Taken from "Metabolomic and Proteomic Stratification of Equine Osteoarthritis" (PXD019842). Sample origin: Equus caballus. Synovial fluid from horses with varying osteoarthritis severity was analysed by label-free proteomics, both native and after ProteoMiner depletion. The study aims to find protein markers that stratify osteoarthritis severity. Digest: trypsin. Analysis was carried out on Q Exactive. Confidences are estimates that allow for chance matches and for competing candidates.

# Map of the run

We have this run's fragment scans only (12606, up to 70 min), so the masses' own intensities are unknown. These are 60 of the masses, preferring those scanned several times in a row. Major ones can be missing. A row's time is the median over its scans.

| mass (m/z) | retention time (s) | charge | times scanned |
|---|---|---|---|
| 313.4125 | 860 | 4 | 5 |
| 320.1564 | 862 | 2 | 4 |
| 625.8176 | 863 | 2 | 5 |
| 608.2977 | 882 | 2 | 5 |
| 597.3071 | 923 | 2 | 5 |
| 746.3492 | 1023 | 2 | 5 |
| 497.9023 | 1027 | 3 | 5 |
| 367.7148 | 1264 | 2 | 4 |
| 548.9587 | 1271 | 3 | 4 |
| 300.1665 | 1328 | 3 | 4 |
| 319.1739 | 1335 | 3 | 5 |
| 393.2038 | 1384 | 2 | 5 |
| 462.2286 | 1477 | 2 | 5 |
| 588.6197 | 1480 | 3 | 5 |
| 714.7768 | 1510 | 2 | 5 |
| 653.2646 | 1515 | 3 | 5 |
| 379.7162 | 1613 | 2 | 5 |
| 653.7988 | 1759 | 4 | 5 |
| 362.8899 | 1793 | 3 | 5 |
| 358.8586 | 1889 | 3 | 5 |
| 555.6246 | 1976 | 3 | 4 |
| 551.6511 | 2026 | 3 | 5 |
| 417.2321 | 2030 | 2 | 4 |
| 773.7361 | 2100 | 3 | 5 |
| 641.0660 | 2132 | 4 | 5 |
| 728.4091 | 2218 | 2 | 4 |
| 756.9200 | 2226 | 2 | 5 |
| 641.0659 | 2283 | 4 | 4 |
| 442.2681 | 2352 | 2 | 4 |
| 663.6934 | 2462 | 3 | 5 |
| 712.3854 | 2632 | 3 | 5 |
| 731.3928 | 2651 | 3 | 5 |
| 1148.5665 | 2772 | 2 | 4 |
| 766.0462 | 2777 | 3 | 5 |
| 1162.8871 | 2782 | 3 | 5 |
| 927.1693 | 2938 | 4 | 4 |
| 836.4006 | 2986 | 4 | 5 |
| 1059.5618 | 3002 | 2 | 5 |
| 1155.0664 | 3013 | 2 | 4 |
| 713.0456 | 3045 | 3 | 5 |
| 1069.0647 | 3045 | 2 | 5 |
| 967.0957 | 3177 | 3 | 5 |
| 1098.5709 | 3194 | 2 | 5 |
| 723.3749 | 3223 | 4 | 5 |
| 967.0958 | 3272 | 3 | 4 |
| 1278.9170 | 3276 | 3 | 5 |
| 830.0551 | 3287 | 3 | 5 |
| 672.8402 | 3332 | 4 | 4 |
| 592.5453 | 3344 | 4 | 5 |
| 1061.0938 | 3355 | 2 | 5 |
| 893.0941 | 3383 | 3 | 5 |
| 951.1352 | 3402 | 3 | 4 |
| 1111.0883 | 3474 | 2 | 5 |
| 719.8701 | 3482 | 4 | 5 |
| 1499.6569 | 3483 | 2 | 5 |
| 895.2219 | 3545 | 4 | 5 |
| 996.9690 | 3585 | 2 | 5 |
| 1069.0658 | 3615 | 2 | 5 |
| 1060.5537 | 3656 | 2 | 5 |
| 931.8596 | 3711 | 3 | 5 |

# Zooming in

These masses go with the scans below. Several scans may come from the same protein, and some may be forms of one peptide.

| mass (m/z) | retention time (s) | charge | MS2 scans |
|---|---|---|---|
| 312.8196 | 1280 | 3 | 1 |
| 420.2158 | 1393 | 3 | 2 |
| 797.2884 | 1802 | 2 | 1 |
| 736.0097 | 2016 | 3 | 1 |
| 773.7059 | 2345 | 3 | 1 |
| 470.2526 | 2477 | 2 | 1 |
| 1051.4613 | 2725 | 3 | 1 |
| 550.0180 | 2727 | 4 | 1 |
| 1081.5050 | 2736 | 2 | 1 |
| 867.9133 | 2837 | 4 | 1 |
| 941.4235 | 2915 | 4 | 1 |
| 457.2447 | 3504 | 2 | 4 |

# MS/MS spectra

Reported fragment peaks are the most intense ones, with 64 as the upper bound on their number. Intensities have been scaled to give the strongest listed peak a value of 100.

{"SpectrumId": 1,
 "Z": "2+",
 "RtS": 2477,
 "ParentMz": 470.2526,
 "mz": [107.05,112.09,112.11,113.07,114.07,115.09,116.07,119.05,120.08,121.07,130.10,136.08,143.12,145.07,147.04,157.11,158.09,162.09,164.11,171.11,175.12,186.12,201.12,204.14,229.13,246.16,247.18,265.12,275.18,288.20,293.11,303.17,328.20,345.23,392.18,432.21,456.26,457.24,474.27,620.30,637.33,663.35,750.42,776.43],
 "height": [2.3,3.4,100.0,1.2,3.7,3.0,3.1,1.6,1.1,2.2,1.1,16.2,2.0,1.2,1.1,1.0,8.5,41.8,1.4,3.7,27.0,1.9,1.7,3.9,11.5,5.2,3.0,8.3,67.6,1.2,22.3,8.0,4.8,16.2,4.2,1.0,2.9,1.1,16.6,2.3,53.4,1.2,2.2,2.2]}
Peak labels:
ion	m/z
a2	275.18
y5	637.33
a1	162.09
y1	175.12
YE internal	293.11
y4	474.27
y3	345.23
imm Y	136.08
y2-NH3	229.13
y1-NH3	158.09
YE-CO internal	265.12
b2	303.17
y2	246.16
y3-NH3	328.20
YEV internal	392.18
VA internal	171.11
imm R-NH3	112.09
y4-H2O	456.26
y5-NH3	620.30
y6	750.42
VA-CO internal	143.12
y4-NH3	457.24
y1-H2O	157.11
Putative peptide: (+26.02)-YLYEVAR (confidence 0.85) or anything else (confidence 0.15)
From: Albumin (ALB, P35747)

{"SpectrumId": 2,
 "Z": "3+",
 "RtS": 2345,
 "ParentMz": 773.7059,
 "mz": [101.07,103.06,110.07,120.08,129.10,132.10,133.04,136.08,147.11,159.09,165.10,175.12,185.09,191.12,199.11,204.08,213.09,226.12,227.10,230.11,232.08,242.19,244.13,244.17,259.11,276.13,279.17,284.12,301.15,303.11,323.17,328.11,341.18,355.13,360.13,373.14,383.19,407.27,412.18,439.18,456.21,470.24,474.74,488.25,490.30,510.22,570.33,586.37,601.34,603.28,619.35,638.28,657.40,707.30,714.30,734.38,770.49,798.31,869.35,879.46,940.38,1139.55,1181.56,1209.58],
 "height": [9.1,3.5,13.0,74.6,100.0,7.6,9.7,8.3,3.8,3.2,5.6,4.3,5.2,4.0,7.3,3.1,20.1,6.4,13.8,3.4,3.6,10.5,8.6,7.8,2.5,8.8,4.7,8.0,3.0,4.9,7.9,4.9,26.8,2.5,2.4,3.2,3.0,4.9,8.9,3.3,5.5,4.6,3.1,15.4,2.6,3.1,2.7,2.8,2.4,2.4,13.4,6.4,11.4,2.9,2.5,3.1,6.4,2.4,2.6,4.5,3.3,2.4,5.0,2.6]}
Peak labels:
ion	m/z
imm F	120.08
PDK internal	341.18
PDKF internal	488.25
y5	619.35
b2	242.19
imm C(cam)	133.04
imm Q	101.07
PDAQ internal	412.18
PDA internal	284.12
y1	132.10
PEPDAQ internal	638.28
DPDK internal	456.21
b11	1181.56
DPD internal	328.11
y3	407.27
C(+57.02)AA internal	303.11
y2	279.17
b8	879.46
PEPD internal	439.18
QED internal	373.14
PEPDA internal	510.22
y6	734.38
y10	1209.58
QED-H2O internal	355.13
AQC(+57.02) internal	360.13
y5-H2O	601.34
Putative peptide: LKPEPDAQC(+57.02)AAFQEDPDKFL (confidence 0.90)
From: Albumin (ALB, P35747)

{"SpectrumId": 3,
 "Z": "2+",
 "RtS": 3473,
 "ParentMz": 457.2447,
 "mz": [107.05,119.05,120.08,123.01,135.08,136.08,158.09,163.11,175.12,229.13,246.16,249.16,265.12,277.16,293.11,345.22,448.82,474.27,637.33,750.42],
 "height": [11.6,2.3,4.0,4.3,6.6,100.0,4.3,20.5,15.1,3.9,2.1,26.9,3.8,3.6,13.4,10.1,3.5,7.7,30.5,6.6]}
Against scan 1, this peptide measures about 26.02 Da lighter. Recurring here: that scan's y1, y2, y3, y4, y5 and y6. Shifted by that mass: that scan's b2 to 277.16.
Peak labels:
ion	m/z
imm Y	136.08
y5	637.33
a2	249.16
y1	175.12
YE internal	293.11
y3	345.22
y4	474.27
y6	750.42
y1-NH3	158.09
y2-NH3	229.13
YE-CO internal	265.12
b2	277.16
y2	246.16
Putative peptide: YLYEVAR (confidence 0.99)
From: Albumin (ALB, P35747)

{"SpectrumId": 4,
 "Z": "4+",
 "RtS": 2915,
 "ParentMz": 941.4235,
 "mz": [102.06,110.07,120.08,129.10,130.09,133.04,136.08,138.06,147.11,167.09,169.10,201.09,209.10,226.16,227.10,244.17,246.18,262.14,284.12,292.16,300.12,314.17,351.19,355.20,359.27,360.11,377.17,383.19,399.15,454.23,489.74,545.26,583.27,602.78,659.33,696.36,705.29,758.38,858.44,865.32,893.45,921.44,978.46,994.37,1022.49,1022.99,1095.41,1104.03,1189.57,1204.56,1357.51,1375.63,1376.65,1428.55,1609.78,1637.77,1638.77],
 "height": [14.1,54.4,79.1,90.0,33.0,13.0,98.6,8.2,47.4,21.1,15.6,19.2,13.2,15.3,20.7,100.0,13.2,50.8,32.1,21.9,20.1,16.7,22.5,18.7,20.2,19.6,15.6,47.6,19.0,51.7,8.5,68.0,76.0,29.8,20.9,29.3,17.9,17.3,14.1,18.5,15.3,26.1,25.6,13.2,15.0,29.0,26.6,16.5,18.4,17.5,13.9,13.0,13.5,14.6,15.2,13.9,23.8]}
Peak labels:
ion	m/z
imm Y	136.08
y1-H2O	129.10
imm F	120.08
y5	545.26
imm H	110.07
y2	262.14
y1	147.11
y1-NH3	130.09
GPE internal	284.12
b9++	602.78
b16++ M+1	1022.99
y9	1095.41
b6	921.44
b7	978.46
b2	351.19
b2-H2O++	167.09
b10++	659.33
PE internal	227.10
AE internal	201.09
PADD internal	399.15
y7	865.32
y6	705.29
b9	1204.56
b5	758.38
b17++	1104.03
PA internal	169.10
y3	377.17
b14++	893.45
b16++	1022.49
y12	1428.55
imm E	102.06
y11	1357.51
b22-NH3++	1376.65
HA internal	209.10
y8	994.37
imm C(cam)	133.04
b7++	489.74
Putative peptide: RH(+57.02)PYFYGPELLFHAEEYKADFTEC(+57.02)C(+57.02)PADDK (confidence 0.55) or (+57.02)-RHPYFYGPELLFHAEEYKADFTEC(+57.02)C(+57.02)PADDK (confidence 0.15) or anything else (confidence 0.30)
Localization is not certain.
From: Albumin (ALB, P35747), if the peptide is right

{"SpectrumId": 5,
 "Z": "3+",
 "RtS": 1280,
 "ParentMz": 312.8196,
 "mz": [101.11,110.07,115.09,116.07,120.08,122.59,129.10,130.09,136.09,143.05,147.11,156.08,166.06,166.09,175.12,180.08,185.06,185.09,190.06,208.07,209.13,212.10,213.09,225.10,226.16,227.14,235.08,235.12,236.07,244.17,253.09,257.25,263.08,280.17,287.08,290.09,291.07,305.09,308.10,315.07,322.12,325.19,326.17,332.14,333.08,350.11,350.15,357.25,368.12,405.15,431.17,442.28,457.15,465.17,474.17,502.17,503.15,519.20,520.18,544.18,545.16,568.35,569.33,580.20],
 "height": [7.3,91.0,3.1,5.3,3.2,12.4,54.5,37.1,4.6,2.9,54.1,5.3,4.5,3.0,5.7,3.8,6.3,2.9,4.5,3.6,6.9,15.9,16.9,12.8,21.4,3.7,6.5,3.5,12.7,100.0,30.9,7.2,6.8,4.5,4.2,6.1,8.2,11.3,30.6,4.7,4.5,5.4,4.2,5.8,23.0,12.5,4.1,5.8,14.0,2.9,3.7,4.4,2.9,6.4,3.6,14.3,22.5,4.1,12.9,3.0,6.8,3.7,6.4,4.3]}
Peak labels:
ion	m/z
y2	244.17
imm H	110.07
y1-H2O	129.10
y1	147.11
y1-NH3	130.09
DH internal	253.09
y2-H2O	226.16
PN(+0.98) internal	213.09
b3	368.12
DH-CO internal	225.10
b3-H2O	350.11
y2++	122.59
imm K	101.11
y5	569.33
b4	465.17
y3	357.25
b5	580.20
PN(+0.98)L internal	326.17
DHP internal	350.15
y2-NH3	227.14
HP internal	235.12
PN(+0.98)-CO internal	185.09
Putative peptide: DDHPN(+0.98)LPK (confidence 0.90) or DHDPN(+0.98)LPK (confidence 0.05)
Two adjacent residues could be the other way round.
From: Albumin (ALB, P35747)

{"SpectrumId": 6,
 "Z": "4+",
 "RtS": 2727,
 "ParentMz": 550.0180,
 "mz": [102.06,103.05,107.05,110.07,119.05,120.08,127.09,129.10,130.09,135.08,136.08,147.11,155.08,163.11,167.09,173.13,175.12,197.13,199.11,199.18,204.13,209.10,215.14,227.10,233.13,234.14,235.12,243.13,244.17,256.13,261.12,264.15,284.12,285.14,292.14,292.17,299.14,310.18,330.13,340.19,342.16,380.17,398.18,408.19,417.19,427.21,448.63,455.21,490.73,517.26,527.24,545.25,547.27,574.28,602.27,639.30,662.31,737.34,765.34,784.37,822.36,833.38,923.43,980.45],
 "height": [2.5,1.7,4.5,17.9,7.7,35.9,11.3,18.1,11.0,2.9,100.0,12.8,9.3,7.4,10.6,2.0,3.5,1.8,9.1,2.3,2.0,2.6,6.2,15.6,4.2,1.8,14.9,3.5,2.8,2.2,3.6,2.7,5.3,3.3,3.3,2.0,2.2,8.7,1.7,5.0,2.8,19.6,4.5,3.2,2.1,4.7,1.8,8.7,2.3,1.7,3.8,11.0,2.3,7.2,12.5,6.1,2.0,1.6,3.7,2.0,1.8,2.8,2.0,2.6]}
Peak labels:
ion	m/z
imm Y	136.08
imm F	120.08
b3-H2O	380.17
y1-H2O	129.10
imm H	110.07
PE internal	227.10
b2	235.12
y1	147.11
GP-CO internal	127.09
y1-NH3	130.09
b4	545.25
GP internal	155.08
PE-CO internal	199.11
y2	310.18
EL-CO internal	215.14
y5	639.30
GPE internal	284.12
PEL internal	340.19
b3	398.18
PY-CO internal	233.13
b4-H2O	527.24
b6	765.34
PY internal	261.12
EL internal	243.13
y6-H2O++	408.19
FH(+57.02) internal	342.16
y6	833.38
y7	980.45
imm E	102.06
y7++	490.73
y8++	547.27
y6++	417.19
y2-H2O	292.17
a4	517.26
AEE internal	330.13
a6	737.34
Putative peptide: HPYFYGPELLFH(+57.02)AEEYK (confidence 0.75) or anything else (confidence 0.25)
From: Albumin (ALB, P35747), if the peptide is right

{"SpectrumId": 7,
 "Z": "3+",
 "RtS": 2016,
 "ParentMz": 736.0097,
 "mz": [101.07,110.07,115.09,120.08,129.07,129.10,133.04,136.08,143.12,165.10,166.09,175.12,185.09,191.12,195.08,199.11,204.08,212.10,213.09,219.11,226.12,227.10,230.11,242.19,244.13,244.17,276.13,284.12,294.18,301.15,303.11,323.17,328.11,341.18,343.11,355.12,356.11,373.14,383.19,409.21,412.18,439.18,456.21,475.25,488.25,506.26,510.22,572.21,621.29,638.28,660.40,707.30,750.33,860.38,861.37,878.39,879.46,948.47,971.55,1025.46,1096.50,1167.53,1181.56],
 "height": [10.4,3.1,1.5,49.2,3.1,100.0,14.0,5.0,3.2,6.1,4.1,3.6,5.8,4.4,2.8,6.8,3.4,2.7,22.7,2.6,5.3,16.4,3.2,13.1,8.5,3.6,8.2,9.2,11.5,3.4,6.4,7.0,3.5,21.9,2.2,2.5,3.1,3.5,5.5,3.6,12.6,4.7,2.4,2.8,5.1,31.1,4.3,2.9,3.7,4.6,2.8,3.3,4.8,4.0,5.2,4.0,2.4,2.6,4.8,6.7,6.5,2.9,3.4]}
Compared with scan 2, this peptide measures about 113.09 Da lighter. Shared peaks include scan 2's b2, b8 and b11. Shifted by that mass: that scan's y2 to 166.09 (y1 here), y3 to 294.18 (y2 here), y5 to 506.26 (y4 here), y6 to 621.29 (y5 here), y10 to 1096.50 (y9 here).
Peak labels:
ion	m/z
imm F	120.08
y4	506.26
PDK internal	341.18
imm C(cam)	133.04
b2	242.19
PDAQ internal	412.18
y2	294.18
imm Q	101.07
PDA internal	284.12
y8	1025.46
y9	1096.50
C(+57.02)AA internal	303.11
y7-NH3	861.37
y4-H2O	488.25
y6	750.33
PEPD internal	439.18
PEPDAQ internal	638.28
PEPDA internal	510.22
y1	166.09
y7	878.39
y7-H2O	860.38
y5	621.29
y3	409.21
QED internal	373.14
DPD internal	328.11
b11	1181.56
PDAQC(+57.02) internal	572.21
y10	1167.53
QED-H2O internal	355.12
b8	879.46
DPDK internal	456.21
Putative peptide: LKPEPDAQC(+57.02)AAFQEDPDKF (confidence 0.99)
From: Albumin (ALB, P35747)

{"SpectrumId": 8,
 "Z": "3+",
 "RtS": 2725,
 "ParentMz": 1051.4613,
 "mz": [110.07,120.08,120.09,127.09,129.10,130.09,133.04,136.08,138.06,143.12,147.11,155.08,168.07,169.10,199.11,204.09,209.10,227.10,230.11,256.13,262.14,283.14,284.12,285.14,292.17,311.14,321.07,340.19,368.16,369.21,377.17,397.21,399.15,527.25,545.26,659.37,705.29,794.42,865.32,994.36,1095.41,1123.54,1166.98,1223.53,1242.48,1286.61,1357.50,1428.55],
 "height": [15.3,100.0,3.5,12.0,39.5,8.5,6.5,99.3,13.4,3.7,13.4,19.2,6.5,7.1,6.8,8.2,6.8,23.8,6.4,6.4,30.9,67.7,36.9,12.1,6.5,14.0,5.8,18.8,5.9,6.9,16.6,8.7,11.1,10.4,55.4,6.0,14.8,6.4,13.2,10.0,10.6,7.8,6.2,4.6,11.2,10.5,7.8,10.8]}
Peak labels:
ion	m/z
imm F	120.08
imm Y	136.08
a2	283.14
y5	545.26
y1-H2O	129.10
GPE internal	284.12
y2	262.14
PE internal	227.10
GP internal	155.08
PEL internal	340.19
y3	377.17
imm H	110.07
y6	705.29
b2	311.14
y1	147.11
y7	865.32
FH internal	285.14
GP-CO internal	127.09
y10	1242.48
PADD internal	399.15
y12	1428.55
y9	1095.41
y5-H2O	527.25
y8	994.36
GPEL internal	397.21
y1-NH3	130.09
y11	1357.50
PA internal	169.10
HA internal	209.10
PE-CO internal	199.11
YK internal	292.17
imm C(cam)	133.04
y19++	1166.98
b3	368.16
C(+57.02)C(+57.02) internal	321.07
y20++	1223.53
Putative peptide: FYGPELLFHAEEYKADFTEC(+57.02)C(+57.02)PADDK (confidence 0.99)
From: Albumin (ALB, P35747)

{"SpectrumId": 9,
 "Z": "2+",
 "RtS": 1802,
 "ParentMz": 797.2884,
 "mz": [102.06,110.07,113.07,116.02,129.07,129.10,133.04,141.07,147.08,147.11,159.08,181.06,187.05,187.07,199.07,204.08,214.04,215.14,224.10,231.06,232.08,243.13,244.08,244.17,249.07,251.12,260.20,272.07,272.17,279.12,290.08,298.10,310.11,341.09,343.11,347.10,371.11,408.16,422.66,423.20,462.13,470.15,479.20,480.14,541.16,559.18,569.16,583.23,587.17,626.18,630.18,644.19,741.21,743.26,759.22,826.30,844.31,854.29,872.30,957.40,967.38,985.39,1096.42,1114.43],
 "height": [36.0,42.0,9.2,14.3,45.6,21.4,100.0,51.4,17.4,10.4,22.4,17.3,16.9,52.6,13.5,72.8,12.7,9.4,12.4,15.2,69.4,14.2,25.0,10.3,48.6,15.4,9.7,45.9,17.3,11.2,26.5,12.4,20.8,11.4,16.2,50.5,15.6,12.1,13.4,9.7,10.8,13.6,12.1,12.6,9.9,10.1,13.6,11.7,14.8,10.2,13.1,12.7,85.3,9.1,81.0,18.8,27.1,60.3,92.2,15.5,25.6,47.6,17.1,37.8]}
Peak labels:
ion	m/z
imm C(cam)	133.04
b7	872.30
b6-H2O	741.21
b6	759.22
C(+57.02)A-CO internal	204.08
C(+57.02)A internal	232.08
b7-H2O	854.29
AD internal	187.07
C(+57.02)AD internal	347.10
y2	249.07
b8	985.39
b2-H2O	272.07
imm H	110.07
b9	1114.43
a1	102.06
a7	844.31
b2	290.08
b8-H2O	967.38
AD-CO internal	159.08
HGD internal	310.11
b9-H2O	1096.42
b6-H2O++	371.11
a8	957.40
y2-H2O	231.06
b4	587.17
LE internal	243.13
C(+57.02)HGD internal	470.15
b4-H2O	569.16
b5	644.19
y4	480.14
C(+57.02)H internal	298.10
y4-H2O	462.13
b5-H2O	626.18
a4	559.18
HGDL internal	423.20
LE-CO internal	215.14
Putative peptide: EC(+57.02)C(+57.02)HGDLLEC(+57.02)ADD (confidence 0.99)
From: Albumin (ALB, P35747)

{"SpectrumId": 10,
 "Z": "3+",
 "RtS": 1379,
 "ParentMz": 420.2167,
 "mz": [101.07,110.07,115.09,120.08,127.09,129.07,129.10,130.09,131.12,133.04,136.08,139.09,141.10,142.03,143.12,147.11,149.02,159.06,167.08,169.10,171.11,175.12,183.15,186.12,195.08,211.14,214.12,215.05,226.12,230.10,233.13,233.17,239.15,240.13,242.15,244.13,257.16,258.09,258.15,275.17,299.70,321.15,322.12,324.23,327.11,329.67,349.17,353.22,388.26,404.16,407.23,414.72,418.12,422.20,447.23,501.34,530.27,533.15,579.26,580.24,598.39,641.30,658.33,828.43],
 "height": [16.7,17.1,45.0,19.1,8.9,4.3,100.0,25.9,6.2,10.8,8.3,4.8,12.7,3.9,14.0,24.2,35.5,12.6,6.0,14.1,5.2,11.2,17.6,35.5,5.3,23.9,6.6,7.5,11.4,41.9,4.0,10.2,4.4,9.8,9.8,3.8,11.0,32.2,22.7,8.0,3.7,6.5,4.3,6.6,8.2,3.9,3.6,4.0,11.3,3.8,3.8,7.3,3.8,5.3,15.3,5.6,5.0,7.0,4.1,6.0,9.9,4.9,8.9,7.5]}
Peak labels:
ion	m/z
y1-H2O	129.10
a2	230.10
b2	258.09
y1-NH3	130.09
y1	147.11
y2-NH3	258.15
imm Q	101.07
y3	388.26
y2-H2O	257.16
imm C(cam)	133.04
y5	598.39
y2	275.17
b4	533.15
PLL internal	324.23
y4	501.34
b5-H2O++	322.12
C(+57.02)DK internal	404.16
b3	418.12
y5++	299.70
Putative peptide: (+26.02)-AC(+57.02)C(+57.02)DKPLLQK (confidence 0.90)
From: Albumin (ALB, P35747)

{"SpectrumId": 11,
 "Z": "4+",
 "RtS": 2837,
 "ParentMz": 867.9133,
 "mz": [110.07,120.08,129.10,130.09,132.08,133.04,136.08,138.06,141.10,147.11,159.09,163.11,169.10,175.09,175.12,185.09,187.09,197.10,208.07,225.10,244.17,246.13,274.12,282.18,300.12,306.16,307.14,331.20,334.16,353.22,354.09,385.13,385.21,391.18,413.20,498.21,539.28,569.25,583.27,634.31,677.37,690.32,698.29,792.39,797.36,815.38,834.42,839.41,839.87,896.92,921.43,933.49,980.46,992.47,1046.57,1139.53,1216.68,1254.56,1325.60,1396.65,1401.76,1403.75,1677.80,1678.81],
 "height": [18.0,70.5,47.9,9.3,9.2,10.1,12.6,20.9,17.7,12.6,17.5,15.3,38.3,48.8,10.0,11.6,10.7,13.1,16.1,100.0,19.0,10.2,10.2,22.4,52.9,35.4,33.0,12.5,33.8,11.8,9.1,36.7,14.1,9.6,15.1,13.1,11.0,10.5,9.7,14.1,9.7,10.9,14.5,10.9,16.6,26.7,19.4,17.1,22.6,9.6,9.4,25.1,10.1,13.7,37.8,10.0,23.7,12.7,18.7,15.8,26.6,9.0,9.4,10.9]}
Peak labels:
ion	m/z
b2	225.10
imm F	120.08
PSD internal	300.12
y1-H2O	129.10
PA internal	169.10
b3	385.13
y2	307.14
b15++	839.87
LPA internal	282.18
y11	1325.60
imm H	110.07
PA-CO internal	141.10
y15++	839.41
b7	797.36
y12	1396.65
DLPS internal	413.20
b6	698.29
y8	992.47
a2	197.10
b4	498.21
y10	1254.56
y1	147.11
PALA internal	353.22
PS internal	185.09
PALAAD internal	539.28
y15 M+1	1678.81
b12++	690.32
y6	792.39
b5	569.25
C(+57.02)I-CO internal	246.13
C(+57.02)I internal	274.12
b18++	980.46
imm C(cam)	133.04
y9	1139.53
y5	677.37
y15	1677.80
y7	921.43
y1-NH3	130.09
Putative peptide: SHC(+57.02)IAEVKED(-18.01)DLPSDLPALAADFAEDKEIC(+57.02)K (confidence 0.35) or SHC(+57.02)IAEVKEDD(-18.01)LPSDLPALAADFAEDKEIC(+57.02)K (confidence 0.35) or SHC(+57.02)IAEVKE(-18.01)DDLPSDLPALAADFAEDKEIC(+57.02)K (confidence 0.15) or anything else (confidence 0.15)
Localization is not certain.
From: Albumin (ALB, P35747), if the peptide is right

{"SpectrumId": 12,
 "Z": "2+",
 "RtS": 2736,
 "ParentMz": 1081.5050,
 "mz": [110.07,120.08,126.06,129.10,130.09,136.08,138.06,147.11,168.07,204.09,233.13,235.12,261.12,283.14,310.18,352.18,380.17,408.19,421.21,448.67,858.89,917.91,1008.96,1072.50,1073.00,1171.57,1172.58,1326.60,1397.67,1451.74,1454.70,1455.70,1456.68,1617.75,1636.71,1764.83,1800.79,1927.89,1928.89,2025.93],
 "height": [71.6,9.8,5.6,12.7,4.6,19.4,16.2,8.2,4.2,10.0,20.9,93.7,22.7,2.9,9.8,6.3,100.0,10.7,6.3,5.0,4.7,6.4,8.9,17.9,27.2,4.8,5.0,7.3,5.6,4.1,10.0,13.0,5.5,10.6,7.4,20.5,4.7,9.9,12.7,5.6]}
Peak labels:
ion	m/z
b3-H2O	380.17
b2	235.12
imm H	110.07
parent-NH3++	1073.00
PY internal	261.12
PY-CO internal	233.13
y14	1764.83
imm Y	136.08
parent-H2O++	1072.50
y12 M+1	1455.70
y1-H2O	129.10
y15 M+1	1928.89
PYF internal	408.19
y13	1617.75
y12	1454.70
y15	1927.89
y2	310.18
imm F	120.08
y1	147.11
b15-H2O++	917.91
y3-H2O	421.21
y11	1397.67
y9 M+1	1172.58
y9	1171.57
y1-NH3	130.09
Putative peptide: HPYFYGPELLFHAEEYK and a sodium ion in place of a proton (+21.982 Da), position not fixed by the fragments (confidence 0.90)
From: Albumin (ALB, P35747)

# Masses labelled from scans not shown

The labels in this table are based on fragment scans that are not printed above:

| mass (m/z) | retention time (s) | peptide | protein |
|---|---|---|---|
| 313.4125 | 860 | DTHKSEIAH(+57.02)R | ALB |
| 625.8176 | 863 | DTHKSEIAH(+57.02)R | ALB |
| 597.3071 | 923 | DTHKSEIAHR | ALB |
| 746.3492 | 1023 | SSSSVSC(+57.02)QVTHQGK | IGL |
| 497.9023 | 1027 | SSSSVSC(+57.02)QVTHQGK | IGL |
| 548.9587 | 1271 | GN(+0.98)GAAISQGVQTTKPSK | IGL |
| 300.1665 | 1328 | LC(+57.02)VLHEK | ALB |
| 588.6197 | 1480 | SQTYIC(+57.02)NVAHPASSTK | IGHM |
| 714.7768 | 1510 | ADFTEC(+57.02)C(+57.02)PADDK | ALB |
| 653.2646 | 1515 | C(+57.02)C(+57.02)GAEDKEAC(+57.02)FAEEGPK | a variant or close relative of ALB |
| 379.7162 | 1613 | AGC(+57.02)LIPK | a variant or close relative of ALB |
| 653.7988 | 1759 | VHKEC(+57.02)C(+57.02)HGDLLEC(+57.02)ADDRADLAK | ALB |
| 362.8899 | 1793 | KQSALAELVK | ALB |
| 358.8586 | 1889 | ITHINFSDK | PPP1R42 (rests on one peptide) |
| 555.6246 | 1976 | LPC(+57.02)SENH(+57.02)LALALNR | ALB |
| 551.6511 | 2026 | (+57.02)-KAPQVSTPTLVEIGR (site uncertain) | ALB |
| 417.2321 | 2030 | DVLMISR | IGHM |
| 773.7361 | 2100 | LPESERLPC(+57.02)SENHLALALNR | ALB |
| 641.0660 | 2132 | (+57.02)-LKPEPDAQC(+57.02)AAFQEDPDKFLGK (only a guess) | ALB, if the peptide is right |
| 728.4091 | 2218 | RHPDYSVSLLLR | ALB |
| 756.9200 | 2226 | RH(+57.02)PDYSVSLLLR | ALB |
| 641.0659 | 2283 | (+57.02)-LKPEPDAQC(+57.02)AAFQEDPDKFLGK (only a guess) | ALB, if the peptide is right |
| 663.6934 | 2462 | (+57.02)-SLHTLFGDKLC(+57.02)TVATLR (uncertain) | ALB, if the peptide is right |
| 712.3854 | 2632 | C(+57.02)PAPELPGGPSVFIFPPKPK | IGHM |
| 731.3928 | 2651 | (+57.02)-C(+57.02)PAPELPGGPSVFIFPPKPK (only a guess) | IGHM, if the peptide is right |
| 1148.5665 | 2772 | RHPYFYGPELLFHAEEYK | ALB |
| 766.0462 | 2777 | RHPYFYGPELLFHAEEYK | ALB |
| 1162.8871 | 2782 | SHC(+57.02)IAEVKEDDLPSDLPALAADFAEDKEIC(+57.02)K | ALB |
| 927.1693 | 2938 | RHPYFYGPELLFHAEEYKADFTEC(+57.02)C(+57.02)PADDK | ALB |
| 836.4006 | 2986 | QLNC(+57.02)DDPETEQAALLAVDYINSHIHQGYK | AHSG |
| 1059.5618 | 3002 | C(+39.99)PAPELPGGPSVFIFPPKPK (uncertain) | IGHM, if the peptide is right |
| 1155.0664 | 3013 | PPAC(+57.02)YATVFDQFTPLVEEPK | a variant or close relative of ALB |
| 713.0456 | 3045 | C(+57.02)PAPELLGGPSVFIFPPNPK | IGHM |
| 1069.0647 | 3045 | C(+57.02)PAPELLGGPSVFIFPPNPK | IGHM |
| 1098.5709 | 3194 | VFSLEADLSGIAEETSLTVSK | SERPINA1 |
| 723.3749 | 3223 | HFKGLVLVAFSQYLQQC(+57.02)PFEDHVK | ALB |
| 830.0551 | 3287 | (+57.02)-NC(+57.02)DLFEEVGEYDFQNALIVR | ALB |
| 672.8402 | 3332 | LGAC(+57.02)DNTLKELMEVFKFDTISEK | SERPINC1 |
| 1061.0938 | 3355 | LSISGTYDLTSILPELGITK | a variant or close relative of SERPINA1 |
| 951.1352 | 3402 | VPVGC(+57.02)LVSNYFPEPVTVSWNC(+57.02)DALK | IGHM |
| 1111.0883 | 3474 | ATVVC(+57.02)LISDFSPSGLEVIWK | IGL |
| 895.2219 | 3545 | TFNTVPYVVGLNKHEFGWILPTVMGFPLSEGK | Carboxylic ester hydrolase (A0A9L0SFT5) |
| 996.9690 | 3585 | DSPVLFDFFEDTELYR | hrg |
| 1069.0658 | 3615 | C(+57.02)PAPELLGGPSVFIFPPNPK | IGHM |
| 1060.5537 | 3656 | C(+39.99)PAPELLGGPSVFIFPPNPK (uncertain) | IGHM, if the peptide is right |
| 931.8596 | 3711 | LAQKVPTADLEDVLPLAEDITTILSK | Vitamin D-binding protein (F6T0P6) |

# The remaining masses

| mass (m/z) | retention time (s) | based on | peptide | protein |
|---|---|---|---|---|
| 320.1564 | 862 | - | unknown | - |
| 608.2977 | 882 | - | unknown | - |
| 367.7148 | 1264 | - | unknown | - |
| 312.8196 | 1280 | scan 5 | DDHPN(+0.98)LPK | ALB |
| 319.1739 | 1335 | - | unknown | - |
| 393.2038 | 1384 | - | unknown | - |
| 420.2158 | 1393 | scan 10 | (+26.02)-AC(+57.02)C(+57.02)DKPLLQK | ALB |
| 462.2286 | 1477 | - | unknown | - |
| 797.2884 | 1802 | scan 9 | EC(+57.02)C(+57.02)HGDLLEC(+57.02)ADD | ALB |
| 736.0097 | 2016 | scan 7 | LKPEPDAQC(+57.02)AAFQEDPDKF | ALB |
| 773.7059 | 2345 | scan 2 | LKPEPDAQC(+57.02)AAFQEDPDKFL | ALB |
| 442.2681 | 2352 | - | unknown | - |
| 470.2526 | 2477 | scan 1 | (+26.02)-YLYEVAR | ALB |
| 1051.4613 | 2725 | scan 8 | FYGPELLFHAEEYKADFTEC(+57.02)C(+57.02)PADDK | ALB |
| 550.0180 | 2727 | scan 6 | HPYFYGPELLFH(+57.02)AEEYK (uncertain) | ALB, if the peptide is right |
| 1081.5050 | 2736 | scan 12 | HPYFYGPELLFHAEEYK with a sodium ion in place of a proton (+21.982 Da) (unlocalised) | ALB |
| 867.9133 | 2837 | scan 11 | SHC(+57.02)IAEVKED(-18.01)DLPSDLPALAADFAEDKEIC(+57.02)K (only a guess) | ALB, if the peptide is right |
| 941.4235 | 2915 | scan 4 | RH(+57.02)PYFYGPELLFHAEEYKADFTEC(+57.02)C(+57.02)PADDK (uncertain) | ALB, if the peptide is right |
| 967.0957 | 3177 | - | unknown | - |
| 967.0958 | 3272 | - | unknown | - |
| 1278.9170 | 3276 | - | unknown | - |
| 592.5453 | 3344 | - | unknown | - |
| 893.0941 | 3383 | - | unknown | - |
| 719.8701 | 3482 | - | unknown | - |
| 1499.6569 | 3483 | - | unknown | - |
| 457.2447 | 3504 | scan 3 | YLYEVAR | ALB |

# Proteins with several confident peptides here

- Scans 1, 2, 3, 5, 7, 8, 9, 10 and 12: 8 peptides of Albumin (ALB, P35747). These scans cover residues 131-158, 161-167, 169-197, 267-279 and 300-309 of its 607 residues. Scans 4, 6 and 11 may belong here too.